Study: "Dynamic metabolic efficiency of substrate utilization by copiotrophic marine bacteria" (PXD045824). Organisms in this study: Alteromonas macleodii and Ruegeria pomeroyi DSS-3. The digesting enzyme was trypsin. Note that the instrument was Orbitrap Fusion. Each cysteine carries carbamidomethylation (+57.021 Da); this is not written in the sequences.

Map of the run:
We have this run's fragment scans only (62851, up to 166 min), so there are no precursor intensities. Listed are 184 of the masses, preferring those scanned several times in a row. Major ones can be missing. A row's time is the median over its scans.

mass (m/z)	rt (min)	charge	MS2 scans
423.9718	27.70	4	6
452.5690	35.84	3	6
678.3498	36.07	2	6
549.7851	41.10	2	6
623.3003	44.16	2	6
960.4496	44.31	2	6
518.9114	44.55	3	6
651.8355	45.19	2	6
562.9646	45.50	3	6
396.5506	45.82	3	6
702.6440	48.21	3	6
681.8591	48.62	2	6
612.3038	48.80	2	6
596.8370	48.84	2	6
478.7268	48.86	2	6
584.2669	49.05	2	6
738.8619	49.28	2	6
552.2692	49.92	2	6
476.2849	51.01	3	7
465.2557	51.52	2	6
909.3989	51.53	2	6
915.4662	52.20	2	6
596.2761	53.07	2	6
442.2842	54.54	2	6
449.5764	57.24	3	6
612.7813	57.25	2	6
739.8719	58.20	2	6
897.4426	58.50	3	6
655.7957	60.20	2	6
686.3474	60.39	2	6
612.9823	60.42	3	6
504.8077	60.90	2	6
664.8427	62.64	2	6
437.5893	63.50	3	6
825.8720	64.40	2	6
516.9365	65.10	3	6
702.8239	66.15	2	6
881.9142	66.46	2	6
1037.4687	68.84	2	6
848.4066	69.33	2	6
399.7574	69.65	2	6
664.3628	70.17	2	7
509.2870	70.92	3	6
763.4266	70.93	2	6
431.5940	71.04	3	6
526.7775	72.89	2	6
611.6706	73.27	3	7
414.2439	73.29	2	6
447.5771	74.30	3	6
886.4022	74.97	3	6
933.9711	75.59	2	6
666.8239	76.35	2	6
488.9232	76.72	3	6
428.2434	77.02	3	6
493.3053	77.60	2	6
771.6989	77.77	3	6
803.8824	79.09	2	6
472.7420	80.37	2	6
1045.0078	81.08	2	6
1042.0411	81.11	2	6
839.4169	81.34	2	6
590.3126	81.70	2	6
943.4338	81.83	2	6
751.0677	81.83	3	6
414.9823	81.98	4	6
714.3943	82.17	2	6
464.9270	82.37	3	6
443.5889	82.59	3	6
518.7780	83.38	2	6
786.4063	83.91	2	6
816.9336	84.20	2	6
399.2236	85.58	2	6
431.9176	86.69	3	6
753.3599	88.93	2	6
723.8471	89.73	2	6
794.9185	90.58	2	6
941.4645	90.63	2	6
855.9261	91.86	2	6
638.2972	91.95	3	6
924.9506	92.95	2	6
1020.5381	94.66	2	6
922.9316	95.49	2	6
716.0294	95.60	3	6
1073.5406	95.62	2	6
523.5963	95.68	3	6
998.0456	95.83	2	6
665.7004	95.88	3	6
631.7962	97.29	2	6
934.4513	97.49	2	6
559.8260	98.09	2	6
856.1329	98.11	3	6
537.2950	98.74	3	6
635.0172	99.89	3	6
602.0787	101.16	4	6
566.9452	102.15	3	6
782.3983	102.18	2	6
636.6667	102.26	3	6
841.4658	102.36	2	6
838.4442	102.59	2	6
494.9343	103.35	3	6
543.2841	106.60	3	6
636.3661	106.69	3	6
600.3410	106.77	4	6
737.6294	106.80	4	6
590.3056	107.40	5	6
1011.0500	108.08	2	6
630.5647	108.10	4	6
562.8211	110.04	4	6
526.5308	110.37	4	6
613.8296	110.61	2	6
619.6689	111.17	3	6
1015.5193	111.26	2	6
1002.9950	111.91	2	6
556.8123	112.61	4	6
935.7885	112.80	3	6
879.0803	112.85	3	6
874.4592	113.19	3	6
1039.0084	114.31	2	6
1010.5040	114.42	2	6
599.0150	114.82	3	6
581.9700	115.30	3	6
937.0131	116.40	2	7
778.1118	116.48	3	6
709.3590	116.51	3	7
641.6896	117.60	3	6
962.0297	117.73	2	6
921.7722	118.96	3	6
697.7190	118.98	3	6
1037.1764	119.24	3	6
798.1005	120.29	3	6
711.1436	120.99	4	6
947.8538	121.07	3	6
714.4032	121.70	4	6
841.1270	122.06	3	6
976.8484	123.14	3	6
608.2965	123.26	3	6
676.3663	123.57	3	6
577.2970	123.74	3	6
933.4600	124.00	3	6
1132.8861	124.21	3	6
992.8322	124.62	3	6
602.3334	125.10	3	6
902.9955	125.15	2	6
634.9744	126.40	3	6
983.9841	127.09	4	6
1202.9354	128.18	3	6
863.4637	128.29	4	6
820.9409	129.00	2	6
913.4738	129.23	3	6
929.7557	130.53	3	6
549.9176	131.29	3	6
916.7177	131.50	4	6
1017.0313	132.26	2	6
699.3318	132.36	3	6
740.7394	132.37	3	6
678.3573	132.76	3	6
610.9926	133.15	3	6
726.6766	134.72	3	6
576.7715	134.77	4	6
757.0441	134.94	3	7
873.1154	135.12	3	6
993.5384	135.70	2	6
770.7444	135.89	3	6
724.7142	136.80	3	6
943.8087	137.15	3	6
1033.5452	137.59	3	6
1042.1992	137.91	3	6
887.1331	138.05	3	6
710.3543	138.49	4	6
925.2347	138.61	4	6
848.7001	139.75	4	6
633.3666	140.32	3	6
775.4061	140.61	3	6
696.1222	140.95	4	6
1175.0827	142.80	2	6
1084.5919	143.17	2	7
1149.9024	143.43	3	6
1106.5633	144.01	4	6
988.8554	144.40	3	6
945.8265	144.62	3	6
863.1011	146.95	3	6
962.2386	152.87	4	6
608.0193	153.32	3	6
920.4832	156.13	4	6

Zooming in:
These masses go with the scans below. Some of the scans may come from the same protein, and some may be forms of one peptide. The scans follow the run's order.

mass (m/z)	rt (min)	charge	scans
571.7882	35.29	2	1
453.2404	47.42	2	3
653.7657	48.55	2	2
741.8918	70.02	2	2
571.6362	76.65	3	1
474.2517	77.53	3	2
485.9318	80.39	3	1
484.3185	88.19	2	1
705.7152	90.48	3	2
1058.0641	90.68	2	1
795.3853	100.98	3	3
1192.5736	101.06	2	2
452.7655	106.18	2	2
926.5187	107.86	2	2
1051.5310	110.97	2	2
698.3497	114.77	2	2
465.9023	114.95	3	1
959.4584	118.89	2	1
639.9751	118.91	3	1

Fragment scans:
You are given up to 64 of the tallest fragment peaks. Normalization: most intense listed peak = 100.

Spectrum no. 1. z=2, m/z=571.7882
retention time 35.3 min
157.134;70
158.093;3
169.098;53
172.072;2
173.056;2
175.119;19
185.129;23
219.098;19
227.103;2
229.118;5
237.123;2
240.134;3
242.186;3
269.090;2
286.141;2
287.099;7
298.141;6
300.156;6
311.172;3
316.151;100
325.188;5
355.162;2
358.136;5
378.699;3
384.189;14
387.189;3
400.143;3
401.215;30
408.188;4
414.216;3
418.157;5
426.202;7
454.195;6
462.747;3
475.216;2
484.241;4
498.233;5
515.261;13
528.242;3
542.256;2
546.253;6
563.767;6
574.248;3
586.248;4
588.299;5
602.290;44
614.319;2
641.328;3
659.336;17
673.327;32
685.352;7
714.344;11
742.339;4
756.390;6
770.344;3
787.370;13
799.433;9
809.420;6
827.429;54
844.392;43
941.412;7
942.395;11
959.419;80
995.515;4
Matches:
1. IKGSSDAPAPAE | 99%
From: Efflux pump membrane transporter (SPO1397, Q5LTL7)
Peak assignments: [(219.10, "y2+"), (240.13, "int. APA"), (242.19, "b2+"), (286.14, "b6-NH3++"), (298.14, "y3-H2O+"), (316.15, "y3+"), (355.16, "int. DAPA"), (378.70, "b8++"), (387.19, "y4+"), (414.22, "b9++"), (462.75, "b10++"), (484.24, "y5+"), (588.30, "b6+"), (641.33, "b7-H2O+"), (659.34, "b7+"), (756.39, "b8+"), (799.43, "a9+"), (809.42, "b9-H2O+"), (827.43, "b9+"), (995.52, "b11+")]
Probable second peptide in the scan: ALDGNASNPER [z=2] - y1+ 175.12, b2+ 185.13, b3+ 300.16, y3+ 401.22, y4+ 515.26, b6+ 542.26, y5+ 602.29, y6+ 673.33, y7+ 787.37, y8+ 844.39, y9+ 959.42

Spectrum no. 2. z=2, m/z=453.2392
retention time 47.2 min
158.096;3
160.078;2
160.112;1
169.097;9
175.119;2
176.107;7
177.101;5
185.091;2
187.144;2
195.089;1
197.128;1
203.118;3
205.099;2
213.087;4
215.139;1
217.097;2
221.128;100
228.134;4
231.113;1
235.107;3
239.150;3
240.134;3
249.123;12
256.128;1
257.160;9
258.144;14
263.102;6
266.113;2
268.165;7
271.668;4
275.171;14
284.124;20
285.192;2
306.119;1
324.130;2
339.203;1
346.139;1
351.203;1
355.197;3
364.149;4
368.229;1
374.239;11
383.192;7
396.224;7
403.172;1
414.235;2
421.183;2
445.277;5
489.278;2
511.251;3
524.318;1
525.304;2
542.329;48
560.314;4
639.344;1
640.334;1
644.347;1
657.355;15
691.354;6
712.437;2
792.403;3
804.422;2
Matches:
1. TFDPAVQK | 99%
From: Amidohydrolase family protein (SPO2468, Q5LQM0)
Peak assignments: [(169.10, "int. PA"), (185.09, "int. DP-CO"), (213.09, "int. DP"), (221.13, "a2+"), (228.13, "int. VQ"), (231.11, "b2-H2O+"), (235.11, "int. FD-CO"), (249.12, "b2+"), (257.16, "y2-H2O+"), (258.14, "y2-NH3+"), (263.10, "int. FD"), (268.17, "int. PAV"), (271.67, "y5++"), (275.17, "y2+"), (284.12, "int. DPA"), (346.14, "b3-H2O+"), (364.15, "b3+"), (374.24, "y3+"), (383.19, "int. DPAV"), (396.22, "int. PAVQ"), (445.28, "y4+"), (525.30, "y5-NH3+"), (542.33, "y5+"), (639.34, "y6-H2O+"), (640.33, "y6-NH3+"), (657.36, "y6+"), (804.42, "y7+")]

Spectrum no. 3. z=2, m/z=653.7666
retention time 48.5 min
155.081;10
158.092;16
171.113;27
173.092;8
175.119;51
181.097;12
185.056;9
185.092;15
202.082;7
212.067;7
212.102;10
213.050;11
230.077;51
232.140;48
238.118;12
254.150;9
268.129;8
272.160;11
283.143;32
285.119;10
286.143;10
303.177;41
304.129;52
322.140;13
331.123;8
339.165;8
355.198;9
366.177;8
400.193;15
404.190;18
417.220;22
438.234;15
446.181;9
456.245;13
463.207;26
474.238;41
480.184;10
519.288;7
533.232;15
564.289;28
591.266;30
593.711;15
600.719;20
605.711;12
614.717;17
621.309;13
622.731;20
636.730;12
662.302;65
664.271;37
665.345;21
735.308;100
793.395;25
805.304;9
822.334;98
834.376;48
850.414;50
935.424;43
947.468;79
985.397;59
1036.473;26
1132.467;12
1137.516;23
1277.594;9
Matches:
1. SSFYCAQCQR | 99%
From: Formamidopyrimidine-DNA glycosylase (mutM, Q5LWT9)
Peak assignments: [(158.09, "y1-NH3+"), (175.12, "y1+"), (303.18, "y2+"), (304.13, "b3-H2O+"), (322.14, "b3+"), (446.18, "y3-NH3+"), (463.21, "y3+"), (591.27, "y4+"), (662.30, "y5+"), (805.30, "y6-NH3+"), (822.33, "y6+"), (985.40, "y7+"), (1132.47, "y8+")]
Probable second peptide in the scan: VATTTVAMEGDGR [z=2] - b2+ 171.11, y2+ 232.14, b3+ 272.16, y4+ 404.19, y5+ 533.23, y6+ 664.27, y7+ 735.31, y8+ 834.38, y9+ 935.42, y10+ 1036.47, y11+ 1137.52

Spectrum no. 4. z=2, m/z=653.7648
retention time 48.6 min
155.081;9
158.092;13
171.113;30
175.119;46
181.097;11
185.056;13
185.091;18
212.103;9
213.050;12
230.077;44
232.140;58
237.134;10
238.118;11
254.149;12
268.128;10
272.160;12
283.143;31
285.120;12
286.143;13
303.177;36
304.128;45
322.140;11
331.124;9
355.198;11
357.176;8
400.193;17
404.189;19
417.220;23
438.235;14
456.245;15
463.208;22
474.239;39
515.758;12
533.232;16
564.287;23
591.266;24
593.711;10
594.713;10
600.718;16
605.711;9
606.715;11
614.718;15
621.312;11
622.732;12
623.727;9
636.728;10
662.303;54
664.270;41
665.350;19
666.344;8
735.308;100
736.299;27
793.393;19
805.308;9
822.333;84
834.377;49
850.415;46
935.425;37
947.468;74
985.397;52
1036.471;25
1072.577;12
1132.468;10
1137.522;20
Same precursor as scan 3 and at about the same time. Recurring here: scan 3's y1+, y2+, y3+, y4+, y5+, y6+, y7+ and y8+.
Matches:
1. SSFYCAQCQR | 90%
From: Formamidopyrimidine-DNA glycosylase (mutM, Q5LWT9)
Peak assignments: [(158.09, "y1-NH3+"), (175.12, "y1+"), (303.18, "y2+"), (304.13, "b3-H2O+"), (322.14, "b3+"), (463.21, "y3+"), (591.27, "y4+"), (662.30, "y5+"), (805.31, "y6-NH3+"), (822.33, "y6+"), (985.40, "y7+"), (1132.47, "y8+")]
Probable second peptide in the scan: VATTTVAMEGDGR [z=2] - b2+ 171.11, y2+ 232.14, b3+ 272.16, y4+ 404.19, y5+ 533.23, y6+ 664.27, y7+ 735.31, y8+ 834.38, y9+ 935.43, y10+ 1036.47, y11+ 1137.52

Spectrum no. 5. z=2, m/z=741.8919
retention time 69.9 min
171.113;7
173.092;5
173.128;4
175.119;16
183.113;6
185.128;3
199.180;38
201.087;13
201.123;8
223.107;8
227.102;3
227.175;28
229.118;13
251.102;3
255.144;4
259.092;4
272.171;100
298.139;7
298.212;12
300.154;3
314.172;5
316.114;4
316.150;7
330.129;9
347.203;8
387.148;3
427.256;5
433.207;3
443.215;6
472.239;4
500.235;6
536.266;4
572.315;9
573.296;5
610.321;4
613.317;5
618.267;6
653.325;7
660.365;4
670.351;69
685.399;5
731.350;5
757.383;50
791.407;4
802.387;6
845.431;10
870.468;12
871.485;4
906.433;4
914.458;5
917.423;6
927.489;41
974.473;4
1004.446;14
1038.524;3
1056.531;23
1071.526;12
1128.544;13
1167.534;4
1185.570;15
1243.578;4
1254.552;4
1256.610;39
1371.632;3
Matches:
1. IIAEEGLSPPEATR | 99%
From: Efflux pump membrane transporter (SPO1397, Q5LTL7)
Peak assignments: [(171.11, "int. GL"), (173.09, "int. AT"), (173.13, "int. LS-CO"), (175.12, "y1+"), (183.11, "int. LS-H2O"), (185.13, "int. IA"), (199.18, "a2+"), (201.09, "int. AE"), (201.12, "int. LS"), (227.10, "int. PE"), (227.18, "b2+"), (259.09, "int. EE"), (298.14, "int. PEA"), (298.21, "b3+"), (300.15, "int. EGL"), (314.17, "int. IAE"), (316.11, "int. EEG"), (330.13, "int. AEE"), (347.20, "y3+"), (387.15, "int. AEEG"), (427.26, "b4+"), (443.22, "int. IAEE"), (573.30, "y5+"), (613.32, "b6+"), (653.33, "y6-NH3+"), (670.35, "y6+"), (757.38, "y7+"), (870.47, "y8+"), (927.49, "y9+"), (1038.52, "y10-H2O+"), (1056.53, "y10+"), (1185.57, "y11+"), (1256.61, "y12+")]
Probable second peptide in the scan: LDSYSDALCADPR [z=2] - b2+ 229.12, y2+ 272.17, b3+ 316.15, y5+ 618.27, y6+ 731.35, y7+ 802.39, y9+ 1004.45

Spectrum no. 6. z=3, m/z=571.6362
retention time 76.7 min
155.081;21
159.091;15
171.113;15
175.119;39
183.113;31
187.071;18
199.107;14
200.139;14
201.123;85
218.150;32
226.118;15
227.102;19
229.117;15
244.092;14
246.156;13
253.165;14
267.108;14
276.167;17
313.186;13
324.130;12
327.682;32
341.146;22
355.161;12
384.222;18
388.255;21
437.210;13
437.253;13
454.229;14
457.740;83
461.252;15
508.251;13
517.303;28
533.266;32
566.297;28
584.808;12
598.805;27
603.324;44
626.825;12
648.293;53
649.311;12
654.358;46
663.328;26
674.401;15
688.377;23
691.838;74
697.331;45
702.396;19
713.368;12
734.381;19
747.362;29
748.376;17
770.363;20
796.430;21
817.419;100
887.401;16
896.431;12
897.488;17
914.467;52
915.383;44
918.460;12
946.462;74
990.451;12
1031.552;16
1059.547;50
Matches:
1. LREFGVDELHEGIAK | 99%
From: Amidohydrolase family protein (SPO2468, Q5LQM0)
Peak assignments: [(171.11, "int. GI"), (187.07, "int. EG"), (200.14, "y2-H2O+"), (201.12, "y2-NH3+"), (218.15, "y2+"), (253.17, "b2-NH3+"), (267.11, "int. HE"), (324.13, "int. HEG"), (327.68, "y6++"), (384.22, "y7++"), (388.26, "y4+"), (437.21, "int. LHEG"), (517.30, "y5+"), (598.81, "b10++"), (603.32, "b5+"), (654.36, "y6+"), (663.33, "b11++"), (674.40, "a6+"), (691.84, "b12++"), (702.40, "b6+"), (748.38, "b13++"), (817.42, "b7+"), (946.46, "b8+"), (1031.55, "a9+"), (1059.55, "b9+")]

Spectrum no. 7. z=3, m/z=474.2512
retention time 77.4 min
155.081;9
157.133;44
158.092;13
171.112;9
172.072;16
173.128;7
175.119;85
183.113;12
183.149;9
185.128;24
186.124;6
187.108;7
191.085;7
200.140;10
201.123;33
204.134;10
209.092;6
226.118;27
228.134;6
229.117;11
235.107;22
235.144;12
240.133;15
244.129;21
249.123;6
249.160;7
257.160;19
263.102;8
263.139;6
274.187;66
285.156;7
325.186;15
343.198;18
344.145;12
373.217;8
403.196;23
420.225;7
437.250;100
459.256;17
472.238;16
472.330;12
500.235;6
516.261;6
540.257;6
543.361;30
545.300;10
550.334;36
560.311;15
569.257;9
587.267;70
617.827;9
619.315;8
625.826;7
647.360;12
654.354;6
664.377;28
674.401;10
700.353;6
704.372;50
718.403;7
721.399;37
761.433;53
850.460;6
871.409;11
Matches:
1. DKVEDIGNLYVR | 99%
From: Efflux pump membrane transporter (SPO1397, Q5LTL7)
Peak assignments: [(158.09, "y1-NH3+"), (171.11, "int. IG"), (172.07, "int. GN"), (175.12, "y1+"), (200.14, "int. NL-CO"), (201.12, "int. VE-CO"), (226.12, "b2-H2O+"), (228.13, "int. NL"), (229.12, "int. VE"), (235.14, "int. YV-CO"), (244.13, "b2+"), (257.16, "y2-NH3+"), (263.14, "int. YV"), (274.19, "y2+"), (285.16, "int. IGN"), (325.19, "b3-H2O+"), (343.20, "b3+"), (344.15, "int. VED"), (420.23, "y3-NH3+"), (437.25, "y3+"), (472.24, "b4+"), (550.33, "y4+"), (569.26, "b5-H2O+"), (587.27, "b5+"), (664.38, "y5+"), (700.35, "b6+"), (704.37, "y6-NH3+"), (721.40, "y6+"), (871.41, "b8+")]

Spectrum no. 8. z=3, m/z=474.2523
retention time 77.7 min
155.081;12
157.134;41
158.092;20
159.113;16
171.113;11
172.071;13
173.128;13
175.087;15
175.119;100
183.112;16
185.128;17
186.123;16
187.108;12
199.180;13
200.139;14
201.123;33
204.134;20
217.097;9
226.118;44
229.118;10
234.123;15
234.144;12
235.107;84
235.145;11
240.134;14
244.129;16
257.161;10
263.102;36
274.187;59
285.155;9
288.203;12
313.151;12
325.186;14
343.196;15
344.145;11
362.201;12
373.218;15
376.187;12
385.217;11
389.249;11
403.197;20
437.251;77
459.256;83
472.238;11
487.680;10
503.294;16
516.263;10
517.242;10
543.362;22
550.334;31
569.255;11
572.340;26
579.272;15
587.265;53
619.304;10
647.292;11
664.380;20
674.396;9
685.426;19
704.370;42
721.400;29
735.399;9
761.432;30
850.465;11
Same precursor as scan 7 and at about the same time. Shared peaks include scan 7's b4+, b5+, y1+, y2+, y3+, y4+, y5+ and y6+.
Matches:
1. DKVEDIGNLYVR | 99%
From: Efflux pump membrane transporter (SPO1397, Q5LTL7)
Peak assignments: [(158.09, "y1-NH3+"), (175.12, "y1+"), (226.12, "b2-H2O+"), (244.13, "b2+"), (257.16, "y2-NH3+"), (274.19, "y2+"), (285.16, "int. IGN"), (325.19, "b3-H2O+"), (343.20, "b3+"), (344.15, "int. VED"), (437.25, "y3+"), (472.24, "b4+"), (550.33, "y4+"), (569.26, "b5-H2O+"), (587.27, "b5+"), (664.38, "y5+"), (704.37, "y6-NH3+"), (721.40, "y6+")]

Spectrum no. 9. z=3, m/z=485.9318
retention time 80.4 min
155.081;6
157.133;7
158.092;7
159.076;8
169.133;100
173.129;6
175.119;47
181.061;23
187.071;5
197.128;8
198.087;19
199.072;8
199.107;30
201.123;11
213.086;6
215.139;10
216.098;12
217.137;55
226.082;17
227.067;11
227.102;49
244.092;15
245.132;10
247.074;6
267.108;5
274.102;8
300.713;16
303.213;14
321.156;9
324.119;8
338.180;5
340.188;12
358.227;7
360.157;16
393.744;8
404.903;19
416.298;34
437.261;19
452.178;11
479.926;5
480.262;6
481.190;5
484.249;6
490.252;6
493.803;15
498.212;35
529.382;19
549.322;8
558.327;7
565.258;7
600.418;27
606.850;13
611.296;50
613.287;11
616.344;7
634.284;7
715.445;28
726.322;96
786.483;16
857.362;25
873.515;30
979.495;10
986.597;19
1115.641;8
Matches:
1. QDPELSADALLKR | 99%
From: Efflux pump membrane transporter (SPO1397, Q5LTL7)
Peak assignments: [(158.09, "y1-NH3+"), (175.12, "y1+"), (216.10, "a2+"), (226.08, "b2-H2O+"), (227.07, "b2-NH3+"), (244.09, "b2+"), (274.10, "int. SAD"), (300.71, "y5++"), (303.21, "y2+"), (324.12, "b3-NH3+"), (340.19, "int. PEL"), (358.23, "y6++"), (393.74, "y7++"), (404.90, "y11+++"), (416.30, "y3+"), (437.26, "y8++"), (452.18, "b4-H2O+"), (479.93, "parent-H2O+++"), (480.26, "parent-H2O+++ isotope"), (493.80, "y9++"), (529.38, "y4+"), (549.32, "y10-H2O++"), (558.33, "y10++"), (565.26, "b5-H2O+"), (600.42, "y5+"), (606.85, "y11++"), (613.29, "int. PELSAD"), (715.45, "y6+"), (786.48, "y7+"), (873.52, "y8+"), (986.60, "y9+"), (1115.64, "y10+")]

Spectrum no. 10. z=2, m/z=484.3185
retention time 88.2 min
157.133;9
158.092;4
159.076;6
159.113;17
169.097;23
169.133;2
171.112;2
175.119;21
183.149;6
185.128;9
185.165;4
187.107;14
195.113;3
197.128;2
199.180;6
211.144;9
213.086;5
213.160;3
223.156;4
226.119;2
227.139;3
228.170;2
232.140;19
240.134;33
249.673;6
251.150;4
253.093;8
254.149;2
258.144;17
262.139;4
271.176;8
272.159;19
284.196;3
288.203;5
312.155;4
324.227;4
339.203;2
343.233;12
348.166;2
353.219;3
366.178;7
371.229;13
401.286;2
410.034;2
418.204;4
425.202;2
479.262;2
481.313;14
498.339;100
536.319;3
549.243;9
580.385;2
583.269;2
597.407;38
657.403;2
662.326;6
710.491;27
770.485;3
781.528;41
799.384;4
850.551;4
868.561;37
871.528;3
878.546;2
Matches:
1. VSALVPIIR | 99%
From: Formamidopyrimidine-DNA glycosylase (mutM, Q5LWT9)
Peak assignments: [(157.13, "int. AL-CO"), (158.09, "y1-NH3+"), (159.08, "int. SA"), (159.11, "a2+"), (169.10, "b2-H2O+"), (169.13, "int. VP-CO"), (175.12, "y1+"), (183.15, "int. PI-CO"), (185.13, "int. AL"), (185.17, "int. LV-CO"), (187.11, "b2+"), (197.13, "int. VP"), (211.14, "int. PI"), (213.16, "int. LV"), (240.13, "b3-H2O+"), (249.67, "y4++"), (254.15, "int. SAL-H2O"), (258.14, "b3+"), (271.18, "y2-NH3+"), (272.16, "int. SAL"), (284.20, "int. ALV"), (288.20, "y2+"), (324.23, "int. PII"), (343.23, "a4+"), (353.22, "b4-H2O+"), (371.23, "b4+"), (401.29, "y3+"), (481.31, "y4-NH3+"), (498.34, "y4+"), (580.39, "y5-NH3+"), (597.41, "y5+"), (710.49, "y6+"), (781.53, "y7+"), (850.55, "y8-H2O+"), (868.56, "y8+")]
Probable second peptide in the scan: LLDHIKPDVVHIMADGR [z=4] - y2+ 232.14, y4+ 418.20, b4+ 479.26, y5+ 549.24, y6+ 662.33, y7+ 799.38

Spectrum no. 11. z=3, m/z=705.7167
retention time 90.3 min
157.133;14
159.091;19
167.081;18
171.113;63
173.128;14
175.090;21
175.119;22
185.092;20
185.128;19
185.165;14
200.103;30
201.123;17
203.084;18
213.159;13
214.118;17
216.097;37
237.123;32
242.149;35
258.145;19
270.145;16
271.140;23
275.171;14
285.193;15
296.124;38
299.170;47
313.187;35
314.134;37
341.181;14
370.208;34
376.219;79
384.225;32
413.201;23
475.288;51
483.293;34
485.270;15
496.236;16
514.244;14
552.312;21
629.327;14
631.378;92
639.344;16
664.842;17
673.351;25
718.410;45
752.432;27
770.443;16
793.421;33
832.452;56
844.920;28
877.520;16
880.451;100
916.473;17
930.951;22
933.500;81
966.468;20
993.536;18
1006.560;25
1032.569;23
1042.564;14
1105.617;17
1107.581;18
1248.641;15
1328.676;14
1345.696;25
Matches:
1. VAQALSSLPSEVTNSGVVTQK | 99%
From: Efflux pump membrane transporter (SPO1397, Q5LTL7)
Peak assignments: [(157.13, "int. AL-CO"), (167.08, "int. PS-H2O"), (171.11, "b2+"), (173.13, "int. LS-CO"), (185.09, "int. PS"), (185.13, "int. AL"), (200.10, "int. AQ"), (201.12, "int. LS"), (216.10, "int. TN"), (258.15, "y2-NH3+"), (271.14, "int. AQA"), (275.17, "y2+"), (296.12, "int. PSE-H2O"), (299.17, "b3+"), (313.19, "int. QAL"), (314.13, "int. PSE"), (370.21, "b4+"), (376.22, "y3+"), (384.23, "int. AQAL"), (413.20, "int. PSEV"), (475.29, "y4+"), (483.29, "b5+"), (552.31, "b6-H2O+"), (631.38, "y6+"), (639.34, "b7-H2O+"), (664.84, "y13-NH3++"), (673.35, "y13++"), (718.41, "y7+"), (752.43, "b8-H2O+"), (770.44, "b8+"), (832.45, "y8+"), (916.47, "y9-NH3+"), (933.50, "y9+"), (1032.57, "y10+"), (1248.64, "y12+"), (1328.68, "y13-NH3+"), (1345.70, "y13+")]

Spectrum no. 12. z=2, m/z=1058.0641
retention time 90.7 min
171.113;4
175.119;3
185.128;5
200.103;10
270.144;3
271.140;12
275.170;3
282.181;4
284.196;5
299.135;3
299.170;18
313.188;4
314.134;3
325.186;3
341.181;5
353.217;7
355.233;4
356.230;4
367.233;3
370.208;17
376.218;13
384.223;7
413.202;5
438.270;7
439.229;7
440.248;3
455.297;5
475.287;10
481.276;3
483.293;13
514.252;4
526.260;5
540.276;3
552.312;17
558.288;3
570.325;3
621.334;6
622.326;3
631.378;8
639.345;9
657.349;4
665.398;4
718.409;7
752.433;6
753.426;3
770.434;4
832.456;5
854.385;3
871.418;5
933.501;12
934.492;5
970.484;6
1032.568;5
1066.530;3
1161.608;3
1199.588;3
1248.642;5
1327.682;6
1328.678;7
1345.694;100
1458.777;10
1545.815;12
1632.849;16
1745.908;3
Same neutral mass as scan 11, in a different charge state and at about the same time. The peaks in common include scan 11's y4+, y6+, y7+, y8+, y9+, y10+, y12+ and y13+.
Matches:
1. VAQALSSLPSEVTNSGVVTQK | 99%
From: Efflux pump membrane transporter (SPO1397, Q5LTL7)
Peak assignments: [(171.11, "b2+"), (185.13, "int. AL"), (200.10, "int. AQ"), (271.14, "int. AQA"), (275.17, "y2+"), (299.17, "b3+"), (313.19, "int. QAL"), (314.13, "int. PSE"), (370.21, "b4+"), (376.22, "y3+"), (384.22, "int. AQAL"), (413.20, "int. PSEV"), (455.30, "a5+"), (475.29, "y4+"), (483.29, "b5+"), (514.25, "int. PSEVT"), (552.31, "b6-H2O+"), (570.33, "b6+"), (631.38, "y6+"), (639.35, "b7-H2O+"), (657.35, "b7+"), (718.41, "y7+"), (752.43, "b8-H2O+"), (770.43, "b8+"), (832.46, "y8+"), (933.50, "y9+"), (1032.57, "y10+"), (1066.53, "b11-NH3+"), (1161.61, "y11+"), (1248.64, "y12+"), (1327.68, "y13-H2O+"), (1328.68, "y13-NH3+"), (1345.69, "y13+"), (1458.78, "y14+"), (1545.82, "y15+"), (1632.85, "y16+")]

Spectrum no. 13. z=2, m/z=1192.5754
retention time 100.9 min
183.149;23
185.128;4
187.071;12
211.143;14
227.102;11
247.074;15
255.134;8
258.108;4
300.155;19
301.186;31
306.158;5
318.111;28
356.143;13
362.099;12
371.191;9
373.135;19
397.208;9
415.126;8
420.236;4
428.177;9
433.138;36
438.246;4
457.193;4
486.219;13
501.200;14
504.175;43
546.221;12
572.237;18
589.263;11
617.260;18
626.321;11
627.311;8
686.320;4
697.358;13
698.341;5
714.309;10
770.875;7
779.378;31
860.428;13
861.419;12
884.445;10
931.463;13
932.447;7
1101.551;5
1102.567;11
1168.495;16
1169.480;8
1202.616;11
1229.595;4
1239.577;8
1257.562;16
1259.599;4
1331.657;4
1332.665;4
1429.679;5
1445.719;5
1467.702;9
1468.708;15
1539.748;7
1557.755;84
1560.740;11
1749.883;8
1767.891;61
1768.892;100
Matches:
1. ADMDALPIPEETGLAYASTHPGK | 99%
From: Amidohydrolase family protein (SPO2468, Q5LQM0)
Peak assignments: [(183.15, "int. LP-CO"), (185.13, "int. AL"), (187.07, "b2+"), (211.14, "int. LP"), (227.10, "int. PE"), (247.07, "int. DM"), (300.16, "int. DAL"), (301.19, "y3+"), (318.11, "b3+"), (356.14, "int. PEE"), (362.10, "int. DMD"), (397.21, "int. DALP"), (415.13, "b4-H2O+"), (420.24, "y4-H2O+"), (433.14, "b4+"), (438.25, "y4+"), (457.19, "int. PEET"), (504.18, "b5+"), (589.26, "a6+"), (617.26, "b6+"), (626.32, "y6+"), (686.32, "a7+"), (697.36, "y7+"), (714.31, "b7+"), (779.38, "y15++"), (860.43, "y8+"), (884.45, "y17++"), (931.46, "y9+"), (1202.62, "y12+"), (1331.66, "y13+"), (1332.67, "y13+ isotope"), (1539.75, "y15-H2O+"), (1557.76, "y15+"), (1749.88, "y17-H2O+"), (1767.89, "y17+"), (1768.89, "y17+ isotope")]

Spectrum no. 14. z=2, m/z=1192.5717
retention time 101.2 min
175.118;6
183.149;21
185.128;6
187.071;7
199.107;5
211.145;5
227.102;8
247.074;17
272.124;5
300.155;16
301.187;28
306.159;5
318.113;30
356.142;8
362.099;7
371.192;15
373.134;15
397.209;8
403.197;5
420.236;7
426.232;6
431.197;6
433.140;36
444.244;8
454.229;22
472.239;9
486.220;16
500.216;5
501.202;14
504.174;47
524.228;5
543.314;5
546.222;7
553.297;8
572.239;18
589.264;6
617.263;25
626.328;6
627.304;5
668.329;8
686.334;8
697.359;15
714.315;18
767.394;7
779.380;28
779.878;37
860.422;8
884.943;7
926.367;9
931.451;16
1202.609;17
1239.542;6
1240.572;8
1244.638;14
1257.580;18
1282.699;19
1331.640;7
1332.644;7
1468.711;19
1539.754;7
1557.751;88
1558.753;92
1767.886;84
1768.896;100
Same precursor as scan 13 and at about the same time. The peaks in common include scan 13's y7+, y8+, y9+, y12+, y13+, y15+, y15++ and y17+.
Matches:
1. ADMDALPIPEETGLAYASTHPGK | 99%
From: Amidohydrolase family protein (SPO2468, Q5LQM0)
Peak assignments: [(183.15, "int. LP-CO"), (185.13, "int. AL"), (187.07, "b2+"), (199.11, "int. PE-CO"), (211.15, "int. LP"), (227.10, "int. PE"), (247.07, "int. DM"), (300.16, "int. DAL"), (301.19, "y3+"), (318.11, "b3+"), (356.14, "int. PEE"), (362.10, "int. DMD"), (397.21, "int. DALP"), (420.24, "y4-H2O+"), (431.20, "int. MDAL"), (433.14, "b4+"), (504.17, "b5+"), (589.26, "a6+"), (617.26, "b6+"), (626.33, "y6+"), (697.36, "y7+"), (714.32, "b7+"), (779.38, "y15++"), (779.88, "y15++ isotope"), (860.42, "y8+"), (931.45, "y9+"), (1202.61, "y12+"), (1331.64, "y13+"), (1332.64, "y13+ isotope"), (1539.75, "y15-H2O+"), (1557.75, "y15+"), (1558.75, "y15+ isotope"), (1767.89, "y17+"), (1768.90, "y17+ isotope")]

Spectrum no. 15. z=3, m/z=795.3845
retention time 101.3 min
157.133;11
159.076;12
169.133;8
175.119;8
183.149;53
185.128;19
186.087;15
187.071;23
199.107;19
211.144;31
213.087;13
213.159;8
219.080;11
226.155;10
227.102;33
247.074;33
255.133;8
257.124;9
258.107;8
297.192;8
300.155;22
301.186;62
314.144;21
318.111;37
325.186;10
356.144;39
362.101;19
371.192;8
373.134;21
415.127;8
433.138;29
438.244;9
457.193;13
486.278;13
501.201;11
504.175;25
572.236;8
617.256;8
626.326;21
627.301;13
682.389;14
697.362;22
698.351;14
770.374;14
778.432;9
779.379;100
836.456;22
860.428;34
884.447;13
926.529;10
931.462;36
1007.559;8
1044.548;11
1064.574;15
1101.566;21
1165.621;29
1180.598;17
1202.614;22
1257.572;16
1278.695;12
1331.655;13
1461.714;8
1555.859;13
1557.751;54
The same neutral mass as scan 14, at another charge and at about the same time. Recurring here: scan 14's y6+, y7+, y8+, y9+, y12+, y13+, y15+ and y15++.
Matches:
1. ADMDALPIPEETGLAYASTHPGK | 99%
From: Amidohydrolase family protein (SPO2468, Q5LQM0)
Peak assignments: [(157.13, "int. AL-CO"), (159.08, "a2+"), (183.15, "int. LP-CO"), (185.13, "int. AL"), (187.07, "b2+"), (199.11, "int. PE-CO"), (211.14, "int. LP"), (219.08, "int. DM-CO"), (227.10, "int. PE"), (247.07, "int. DM"), (300.16, "int. DAL"), (301.19, "y3+"), (318.11, "b3+"), (356.14, "int. PEE"), (362.10, "int. DMD"), (415.13, "b4-H2O+"), (433.14, "b4+"), (438.24, "y4+"), (457.19, "int. PEET"), (504.18, "b5+"), (617.26, "b6+"), (626.33, "y6+"), (627.30, "int. PEETGL"), (697.36, "y7+"), (770.37, "y15-H2O++"), (779.38, "y15++"), (860.43, "y8+"), (884.45, "y17++"), (931.46, "y9+"), (1044.55, "y10+"), (1101.57, "y11+"), (1202.61, "y12+"), (1331.66, "y13+"), (1557.75, "y15+")]

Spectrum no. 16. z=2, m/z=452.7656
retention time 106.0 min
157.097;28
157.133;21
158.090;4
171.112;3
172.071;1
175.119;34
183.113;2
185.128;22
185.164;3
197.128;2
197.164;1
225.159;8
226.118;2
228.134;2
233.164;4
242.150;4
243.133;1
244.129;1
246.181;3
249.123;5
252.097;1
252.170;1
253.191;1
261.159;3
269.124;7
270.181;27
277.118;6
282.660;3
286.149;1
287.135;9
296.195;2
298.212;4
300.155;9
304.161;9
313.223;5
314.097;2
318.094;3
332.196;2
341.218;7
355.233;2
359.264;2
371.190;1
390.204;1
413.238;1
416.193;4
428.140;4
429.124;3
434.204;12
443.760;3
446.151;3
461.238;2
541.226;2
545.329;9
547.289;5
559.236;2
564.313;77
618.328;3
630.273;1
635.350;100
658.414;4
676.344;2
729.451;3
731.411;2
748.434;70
Matches:
1. GVLALFER | 99%
From: Efflux pump membrane transporter (SPO1397, Q5LTL7)
Peak assignments: [(157.10, "b2+"), (157.13, "int. LA-CO"), (158.09, "y1-NH3+"), (175.12, "y1+"), (185.13, "int. LA"), (233.16, "int. LF-CO"), (249.12, "int. FE-CO"), (252.17, "b3-H2O+"), (261.16, "int. LF"), (270.18, "b3+"), (277.12, "int. FE"), (282.66, "y4++"), (286.15, "y2-H2O+"), (287.14, "y2-NH3+"), (298.21, "int. LAL"), (304.16, "y2+"), (313.22, "a4+"), (332.20, "int. ALF"), (341.22, "b4+"), (390.20, "int. LFE"), (434.20, "y3-NH3+"), (443.76, "parent-H2O++"), (461.24, "int. ALFE"), (547.29, "y4-NH3+"), (564.31, "y4+"), (618.33, "y5-NH3+"), (635.35, "y5+"), (731.41, "y6-NH3+"), (748.43, "y6+")]
Probable second peptide in the scan: QSDDLAALGELVK [z=3] - y2+ 246.18, y3+ 359.26, b4+ 446.15, y5+ 545.33, b5+ 559.24, b6+ 630.27, y6+ 658.41, y7+ 729.45

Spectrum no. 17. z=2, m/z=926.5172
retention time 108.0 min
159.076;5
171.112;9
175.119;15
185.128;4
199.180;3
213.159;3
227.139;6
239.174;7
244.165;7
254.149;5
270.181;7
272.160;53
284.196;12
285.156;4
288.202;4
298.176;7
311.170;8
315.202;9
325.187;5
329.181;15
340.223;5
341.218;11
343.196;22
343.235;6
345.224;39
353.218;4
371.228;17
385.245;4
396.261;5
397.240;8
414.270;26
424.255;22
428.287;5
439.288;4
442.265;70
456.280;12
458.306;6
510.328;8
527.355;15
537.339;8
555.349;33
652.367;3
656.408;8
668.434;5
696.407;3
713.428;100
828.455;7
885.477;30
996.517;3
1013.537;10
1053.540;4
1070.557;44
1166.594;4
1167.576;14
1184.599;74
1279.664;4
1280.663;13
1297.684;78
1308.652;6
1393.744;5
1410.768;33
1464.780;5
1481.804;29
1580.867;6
Matches:
1. TGIVAIINGQGDGPTIGLR | 99%
From: Amidohydrolase family protein (SPO2468, Q5LQM0)
Peak assignments: [(159.08, "b2+"), (171.11, "int. GI"), (175.12, "y1+"), (185.13, "int. AI"), (213.16, "int. IV"), (244.17, "a3+"), (254.15, "b3-H2O+"), (270.18, "int. GIV"), (272.16, "b3+"), (284.20, "int. IVA"), (285.16, "int. ING"), (288.20, "y2+"), (341.22, "int. IIN"), (343.24, "a4+"), (345.22, "y3+"), (353.22, "b4-H2O+"), (371.23, "b4+"), (385.25, "int. TIGL"), (414.27, "a5+"), (424.26, "b5-H2O+"), (442.27, "b5+"), (458.31, "y4+"), (527.36, "a6+"), (537.34, "b6-H2O+"), (555.35, "b6+"), (656.41, "y6+"), (668.43, "b7+"), (696.41, "y7-NH3+"), (713.43, "y7+"), (828.46, "y8+"), (885.48, "y9+"), (996.52, "y10-NH3+"), (1013.54, "y10+"), (1070.56, "y11+"), (1166.59, "y12-H2O+"), (1167.58, "y12-NH3+"), (1184.60, "y12+"), (1279.66, "y13-H2O+"), (1280.66, "y13-NH3+"), (1297.68, "y13+"), (1393.74, "y14-NH3+"), (1410.77, "y14+"), (1464.78, "y15-NH3+"), (1481.80, "y15+"), (1580.87, "y16+")]

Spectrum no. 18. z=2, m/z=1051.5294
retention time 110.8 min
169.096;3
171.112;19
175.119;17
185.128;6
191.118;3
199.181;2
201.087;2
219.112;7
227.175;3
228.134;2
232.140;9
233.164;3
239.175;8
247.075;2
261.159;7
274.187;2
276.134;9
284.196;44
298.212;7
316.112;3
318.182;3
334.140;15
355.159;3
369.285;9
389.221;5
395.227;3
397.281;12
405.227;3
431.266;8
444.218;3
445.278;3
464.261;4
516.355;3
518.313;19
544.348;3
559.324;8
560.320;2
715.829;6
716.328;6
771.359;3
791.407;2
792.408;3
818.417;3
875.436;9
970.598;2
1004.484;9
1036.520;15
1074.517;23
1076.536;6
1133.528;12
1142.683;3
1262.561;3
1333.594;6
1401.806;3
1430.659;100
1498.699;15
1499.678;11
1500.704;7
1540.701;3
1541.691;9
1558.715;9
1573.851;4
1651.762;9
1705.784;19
Matches:
1. VALIFQPAEEEGGGADIMVR | 99%
From: Amidohydrolase family protein (SPO2468, Q5LQM0)
Peak assignments: [(169.10, "int. PA"), (171.11, "b2+"), (175.12, "y1+"), (185.13, "int. AL"), (199.18, "int. LI-CO"), (201.09, "int. AE"), (227.18, "int. LI"), (233.16, "int. IF-CO"), (261.16, "int. IF"), (274.19, "y2+"), (276.13, "int. FQ"), (284.20, "b3+"), (298.21, "int. ALI"), (316.11, "int. EEG"), (369.29, "a4+"), (389.22, "int. IFQ"), (397.28, "b4+"), (405.23, "y3+"), (445.28, "int. ALIF"), (516.36, "a5+"), (518.31, "y4+"), (544.35, "b5+"), (715.83, "y14++"), (716.33, "y14++ isotope"), (818.42, "y8+"), (875.44, "y9+"), (1004.48, "y10+"), (1133.53, "y11+"), (1262.56, "y12+"), (1333.59, "y13+"), (1430.66, "y14+"), (1540.70, "y15-H2O+"), (1541.69, "y15-NH3+"), (1558.72, "y15+"), (1705.78, "y16+")]

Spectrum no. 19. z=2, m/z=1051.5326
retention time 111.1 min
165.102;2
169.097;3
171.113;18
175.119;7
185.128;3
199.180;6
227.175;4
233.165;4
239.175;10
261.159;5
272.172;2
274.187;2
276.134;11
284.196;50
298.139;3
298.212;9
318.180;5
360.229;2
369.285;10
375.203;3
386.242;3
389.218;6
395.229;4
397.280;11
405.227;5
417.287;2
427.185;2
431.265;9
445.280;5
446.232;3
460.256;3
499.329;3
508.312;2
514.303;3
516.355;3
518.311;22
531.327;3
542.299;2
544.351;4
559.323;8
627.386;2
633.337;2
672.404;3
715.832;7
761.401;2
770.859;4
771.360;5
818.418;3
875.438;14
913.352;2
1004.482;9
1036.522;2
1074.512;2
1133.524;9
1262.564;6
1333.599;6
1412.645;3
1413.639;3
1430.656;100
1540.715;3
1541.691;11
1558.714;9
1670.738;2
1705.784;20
Same precursor as scan 18 and at about the same time. Shared peaks include that scan's y10+, y11+, y12+, y13+, y14+, y14++, y15+ and y16+.
Matches:
1. VALIFQPAEEEGGGADIMVR | 99%
From: Amidohydrolase family protein (SPO2468, Q5LQM0)
Peak assignments: [(169.10, "int. PA"), (171.11, "b2+"), (175.12, "y1+"), (185.13, "int. AL"), (199.18, "int. LI-CO"), (227.18, "int. LI"), (233.17, "int. IF-CO"), (261.16, "int. IF"), (274.19, "y2+"), (276.13, "int. FQ"), (284.20, "b3+"), (298.14, "int. PAE"), (298.21, "int. ALI"), (369.29, "a4+"), (389.22, "int. IFQ"), (397.28, "b4+"), (405.23, "y3+"), (427.19, "int. PAEE"), (445.28, "int. ALIF"), (516.36, "a5+"), (518.31, "y4+"), (544.35, "b5+"), (633.34, "y5+"), (672.40, "b6+"), (715.83, "y14++"), (761.40, "y7+"), (770.86, "y15-H2O++"), (771.36, "y15-H2O++ isotope"), (818.42, "y8+"), (875.44, "y9+"), (1004.48, "y10+"), (1133.52, "y11+"), (1262.56, "y12+"), (1333.60, "y13+"), (1412.65, "y14-H2O+"), (1413.64, "y14-NH3+"), (1430.66, "y14+"), (1540.72, "y15-H2O+"), (1541.69, "y15-NH3+"), (1558.71, "y15+"), (1705.78, "y16+")]

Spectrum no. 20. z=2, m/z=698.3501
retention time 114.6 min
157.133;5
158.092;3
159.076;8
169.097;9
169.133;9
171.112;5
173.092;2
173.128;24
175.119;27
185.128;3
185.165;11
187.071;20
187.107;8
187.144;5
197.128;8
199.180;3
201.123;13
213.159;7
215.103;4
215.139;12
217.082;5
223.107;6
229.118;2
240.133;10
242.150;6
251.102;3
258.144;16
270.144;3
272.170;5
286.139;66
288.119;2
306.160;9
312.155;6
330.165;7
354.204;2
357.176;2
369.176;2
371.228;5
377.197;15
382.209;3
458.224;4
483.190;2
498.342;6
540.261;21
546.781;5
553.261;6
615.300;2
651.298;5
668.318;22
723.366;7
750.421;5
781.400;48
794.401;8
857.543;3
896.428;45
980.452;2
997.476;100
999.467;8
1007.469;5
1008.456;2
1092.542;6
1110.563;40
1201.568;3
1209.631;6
Matches:
1. ADVLTDLQYAMR | 99%
From: Efflux pump membrane transporter (SPO1397, Q5LTL7)
Peak assignments: [(158.09, "y1-NH3+"), (159.08, "a2+"), (175.12, "y1+"), (185.17, "int. VL-CO"), (187.07, "b2+"), (187.11, "int. DV-CO"), (187.14, "int. LT-CO"), (197.13, "int. LT-H2O"), (201.12, "int. DL-CO"), (213.16, "int. VL"), (215.10, "int. DV"), (215.14, "int. LT"), (217.08, "int. TD"), (229.12, "int. DL"), (242.15, "int. LQ"), (258.14, "a3+"), (286.14, "b3+"), (306.16, "y2+"), (312.16, "int. LTD-H2O"), (330.17, "int. LTD"), (357.18, "int. DLQ"), (377.20, "y3+"), (458.22, "int. TDLQ"), (540.26, "y4+"), (546.78, "y9-H2O++"), (615.30, "b6+"), (651.30, "y5-NH3+"), (668.32, "y5+"), (781.40, "y6+"), (896.43, "y7+"), (980.45, "y8-NH3+"), (997.48, "y8+"), (1092.54, "y9-H2O+"), (1110.56, "y9+"), (1209.63, "y10+")]

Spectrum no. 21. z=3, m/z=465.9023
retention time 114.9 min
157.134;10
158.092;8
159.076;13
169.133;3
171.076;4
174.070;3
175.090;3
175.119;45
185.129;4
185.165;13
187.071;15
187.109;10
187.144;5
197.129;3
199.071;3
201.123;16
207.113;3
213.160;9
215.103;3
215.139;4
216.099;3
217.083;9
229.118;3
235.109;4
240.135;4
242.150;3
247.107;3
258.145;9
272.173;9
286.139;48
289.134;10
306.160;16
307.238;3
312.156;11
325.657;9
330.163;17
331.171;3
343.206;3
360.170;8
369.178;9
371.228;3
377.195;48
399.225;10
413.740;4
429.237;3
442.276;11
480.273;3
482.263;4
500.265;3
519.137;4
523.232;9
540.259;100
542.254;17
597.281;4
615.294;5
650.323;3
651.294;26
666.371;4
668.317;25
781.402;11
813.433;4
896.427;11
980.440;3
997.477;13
Same neutral mass as scan 20, in a different charge state and at about the same time. The peaks in common include scan 20's y1+, y2+, y3+, y4+, y5+, y6+, y7+ and y8+.
Matches:
1. ADVLTDLQYAMR | 99%
From: Efflux pump membrane transporter (SPO1397, Q5LTL7)
Peak assignments: [(158.09, "y1-NH3+"), (159.08, "a2+"), (175.12, "y1+"), (185.17, "int. VL-CO"), (187.07, "b2+"), (187.11, "int. DV-CO"), (187.14, "int. LT-CO"), (197.13, "int. LT-H2O"), (199.07, "int. TD-H2O"), (201.12, "int. DL-CO"), (207.11, "int. YA-CO"), (213.16, "int. VL"), (215.10, "int. DV"), (215.14, "int. LT"), (217.08, "int. TD"), (229.12, "int. DL"), (235.11, "int. YA"), (242.15, "int. LQ"), (258.15, "a3+"), (286.14, "b3+"), (289.13, "y2-NH3+"), (306.16, "y2+"), (312.16, "int. LTD-H2O"), (330.16, "int. LTD"), (360.17, "y3-NH3+"), (371.23, "a4+"), (377.20, "y3+"), (399.23, "b4+"), (429.24, "int. DVLT"), (482.26, "b5-H2O+"), (500.27, "b5+"), (523.23, "y4-NH3+"), (540.26, "y4+"), (597.28, "b6-H2O+"), (615.29, "b6+"), (651.29, "y5-NH3+"), (668.32, "y5+"), (781.40, "y6+"), (896.43, "y7+"), (980.44, "y8-NH3+"), (997.48, "y8+")]

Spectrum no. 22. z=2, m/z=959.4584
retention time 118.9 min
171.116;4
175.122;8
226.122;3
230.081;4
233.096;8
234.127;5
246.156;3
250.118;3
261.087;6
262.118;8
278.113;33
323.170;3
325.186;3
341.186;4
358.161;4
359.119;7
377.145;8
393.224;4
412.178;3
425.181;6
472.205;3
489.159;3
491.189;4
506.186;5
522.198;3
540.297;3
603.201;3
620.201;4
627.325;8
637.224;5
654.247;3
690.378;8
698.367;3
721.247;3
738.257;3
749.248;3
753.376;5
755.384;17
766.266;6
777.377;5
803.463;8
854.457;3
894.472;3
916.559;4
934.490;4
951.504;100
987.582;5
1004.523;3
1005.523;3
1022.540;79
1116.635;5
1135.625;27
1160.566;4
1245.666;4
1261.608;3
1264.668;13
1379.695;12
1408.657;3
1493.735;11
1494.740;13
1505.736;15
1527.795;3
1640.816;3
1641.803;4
Matches:
1. YNFNDEIAPVGASFFAR | 99%
From: Amidohydrolase family protein (SPO2468, Q5LQM0)
Peak assignments: [(246.16, "y2+"), (250.12, "a2+"), (261.09, "b2-NH3+"), (262.12, "int. NF"), (278.11, "b2+"), (325.19, "int. APVG"), (358.16, "int. DEI"), (359.12, "int. NDE"), (377.15, "int. FND"), (393.22, "y3+"), (425.18, "b3+"), (472.21, "int. NDEI"), (491.19, "int. NFND"), (506.19, "int. FNDE"), (522.20, "b4-NH3+"), (540.30, "y4+"), (627.33, "y5+"), (637.22, "b5-NH3+"), (654.25, "b5+"), (698.37, "y6+"), (755.38, "y7+"), (766.27, "b6-NH3+"), (854.46, "y8+"), (951.50, "y9+"), (1004.52, "y10-H2O+"), (1005.52, "y10-NH3+"), (1022.54, "y10+"), (1135.63, "y11+"), (1264.67, "y12+"), (1379.70, "y13+"), (1493.74, "y14+"), (1494.74, "y14+ isotope"), (1640.82, "y15+")]
Probable second peptide in the scan: SKFGEEVPEGGAYGPQEEALIAELTTR [z=3] - y6+ 690.38, b7+ 777.38, y7+ 803.46, y9+ 987.58, y11+ 1245.67, y14+ 1527.80

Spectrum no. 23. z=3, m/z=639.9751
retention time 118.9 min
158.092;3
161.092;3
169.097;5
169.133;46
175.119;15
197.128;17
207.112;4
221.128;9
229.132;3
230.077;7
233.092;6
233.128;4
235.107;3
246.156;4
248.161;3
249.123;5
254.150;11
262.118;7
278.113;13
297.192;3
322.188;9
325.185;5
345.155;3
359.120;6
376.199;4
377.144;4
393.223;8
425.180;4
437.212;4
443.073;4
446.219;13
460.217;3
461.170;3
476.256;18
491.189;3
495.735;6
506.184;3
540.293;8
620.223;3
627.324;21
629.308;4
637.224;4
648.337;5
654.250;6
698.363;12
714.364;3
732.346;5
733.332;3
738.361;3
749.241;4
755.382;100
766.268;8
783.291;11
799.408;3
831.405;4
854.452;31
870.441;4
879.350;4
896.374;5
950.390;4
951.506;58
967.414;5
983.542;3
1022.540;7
The same neutral mass as scan 22, at another charge and at about the same time. The peaks in common include scan 22's y3+, y4+, y5+, y6+, y7+, y8+, y9+ and y10+.
Matches:
1. YNFNDEIAPVGASFFAR | 99%
From: Amidohydrolase family protein (SPO2468, Q5LQM0)
Peak assignments: [(158.09, "y1-NH3+"), (169.10, "int. AP"), (169.13, "int. PV-CO"), (175.12, "y1+"), (197.13, "int. PV"), (207.11, "int. SF-CO"), (229.13, "y2-NH3+"), (230.08, "int. ND"), (235.11, "int. SF"), (246.16, "y2+"), (254.15, "int. PVG"), (262.12, "int. NF"), (278.11, "b2+"), (325.19, "int. APVG"), (359.12, "int. NDE"), (376.20, "y3-NH3+"), (377.14, "int. FND"), (393.22, "y3+"), (425.18, "b3+"), (476.26, "y9++"), (491.19, "int. NFND"), (506.18, "int. FNDE"), (540.29, "y4+"), (627.32, "y5+"), (637.22, "b5-NH3+"), (654.25, "b5+"), (698.36, "y6+"), (738.36, "y7-NH3+"), (755.38, "y7+"), (766.27, "b6-NH3+"), (783.29, "b6+"), (854.45, "y8+"), (879.35, "b7-NH3+"), (896.37, "b7+"), (950.39, "b8-NH3+"), (951.51, "y9+"), (967.41, "b8+"), (1022.54, "y10+")]

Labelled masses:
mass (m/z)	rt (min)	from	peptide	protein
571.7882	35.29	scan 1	IKGSSDAPAPAE	Efflux pump membrane transporter (Q5LTL7)
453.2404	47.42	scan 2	TFDPAVQK	Amidohydrolase family protein (Q5LQM0)
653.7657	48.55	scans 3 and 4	SSFYCAQCQR	mutM
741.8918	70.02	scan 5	IIAEEGLSPPEATR	Efflux pump membrane transporter (Q5LTL7)
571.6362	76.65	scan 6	LREFGVDELHEGIAK	Amidohydrolase family protein (Q5LQM0)
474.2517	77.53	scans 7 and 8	DKVEDIGNLYVR	Efflux pump membrane transporter (Q5LTL7)
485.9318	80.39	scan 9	QDPELSADALLKR	Efflux pump membrane transporter (Q5LTL7)
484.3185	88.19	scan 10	VSALVPIIR	mutM
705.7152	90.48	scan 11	VAQALSSLPSEVTNSGVVTQK	Efflux pump membrane transporter (Q5LTL7)
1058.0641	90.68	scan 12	VAQALSSLPSEVTNSGVVTQK	Efflux pump membrane transporter (Q5LTL7)
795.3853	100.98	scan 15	ADMDALPIPEETGLAYASTHPGK	Amidohydrolase family protein (Q5LQM0)
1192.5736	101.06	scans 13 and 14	ADMDALPIPEETGLAYASTHPGK	Amidohydrolase family protein (Q5LQM0)
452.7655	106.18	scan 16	GVLALFER	Efflux pump membrane transporter (Q5LTL7)
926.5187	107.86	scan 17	TGIVAIINGQGDGPTIGLR	Amidohydrolase family protein (Q5LQM0)
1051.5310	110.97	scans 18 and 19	VALIFQPAEEEGGGADIMVR	Amidohydrolase family protein (Q5LQM0)
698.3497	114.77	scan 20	ADVLTDLQYAMR	Efflux pump membrane transporter (Q5LTL7)
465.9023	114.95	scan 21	ADVLTDLQYAMR	Efflux pump membrane transporter (Q5LTL7)
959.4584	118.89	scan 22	YNFNDEIAPVGASFFAR	Amidohydrolase family protein (Q5LQM0)
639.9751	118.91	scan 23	YNFNDEIAPVGASFFAR	Amidohydrolase family protein (Q5LQM0)

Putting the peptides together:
- Scans 1, 5, 7, 8, 9, 11, 12, 16, 20 and 21: 7 peptides of Efflux pump membrane transporter (SPO1397, Q5LTL7). These scans cover residues 112-132, 176-187, 421-434, 508-515, 634-646, 776-787 and 1031-1042 of its 1042 residues.
- Scans 2, 6, 13, 14, 15, 17, 18, 19, 22 and 23: 6 peptides of Amidohydrolase family protein (SPO2468, Q5LQM0). These scans cover residues 42-98, 128-147, 260-267 and 362-378 of its 387 residues.
- Scans 3, 4 and 10: 2 peptides of Formamidopyrimidine-DNA glycosylase (mutM, Q5LWT9). These scans cover residues 207-215 and 274-283 of its 283 residues.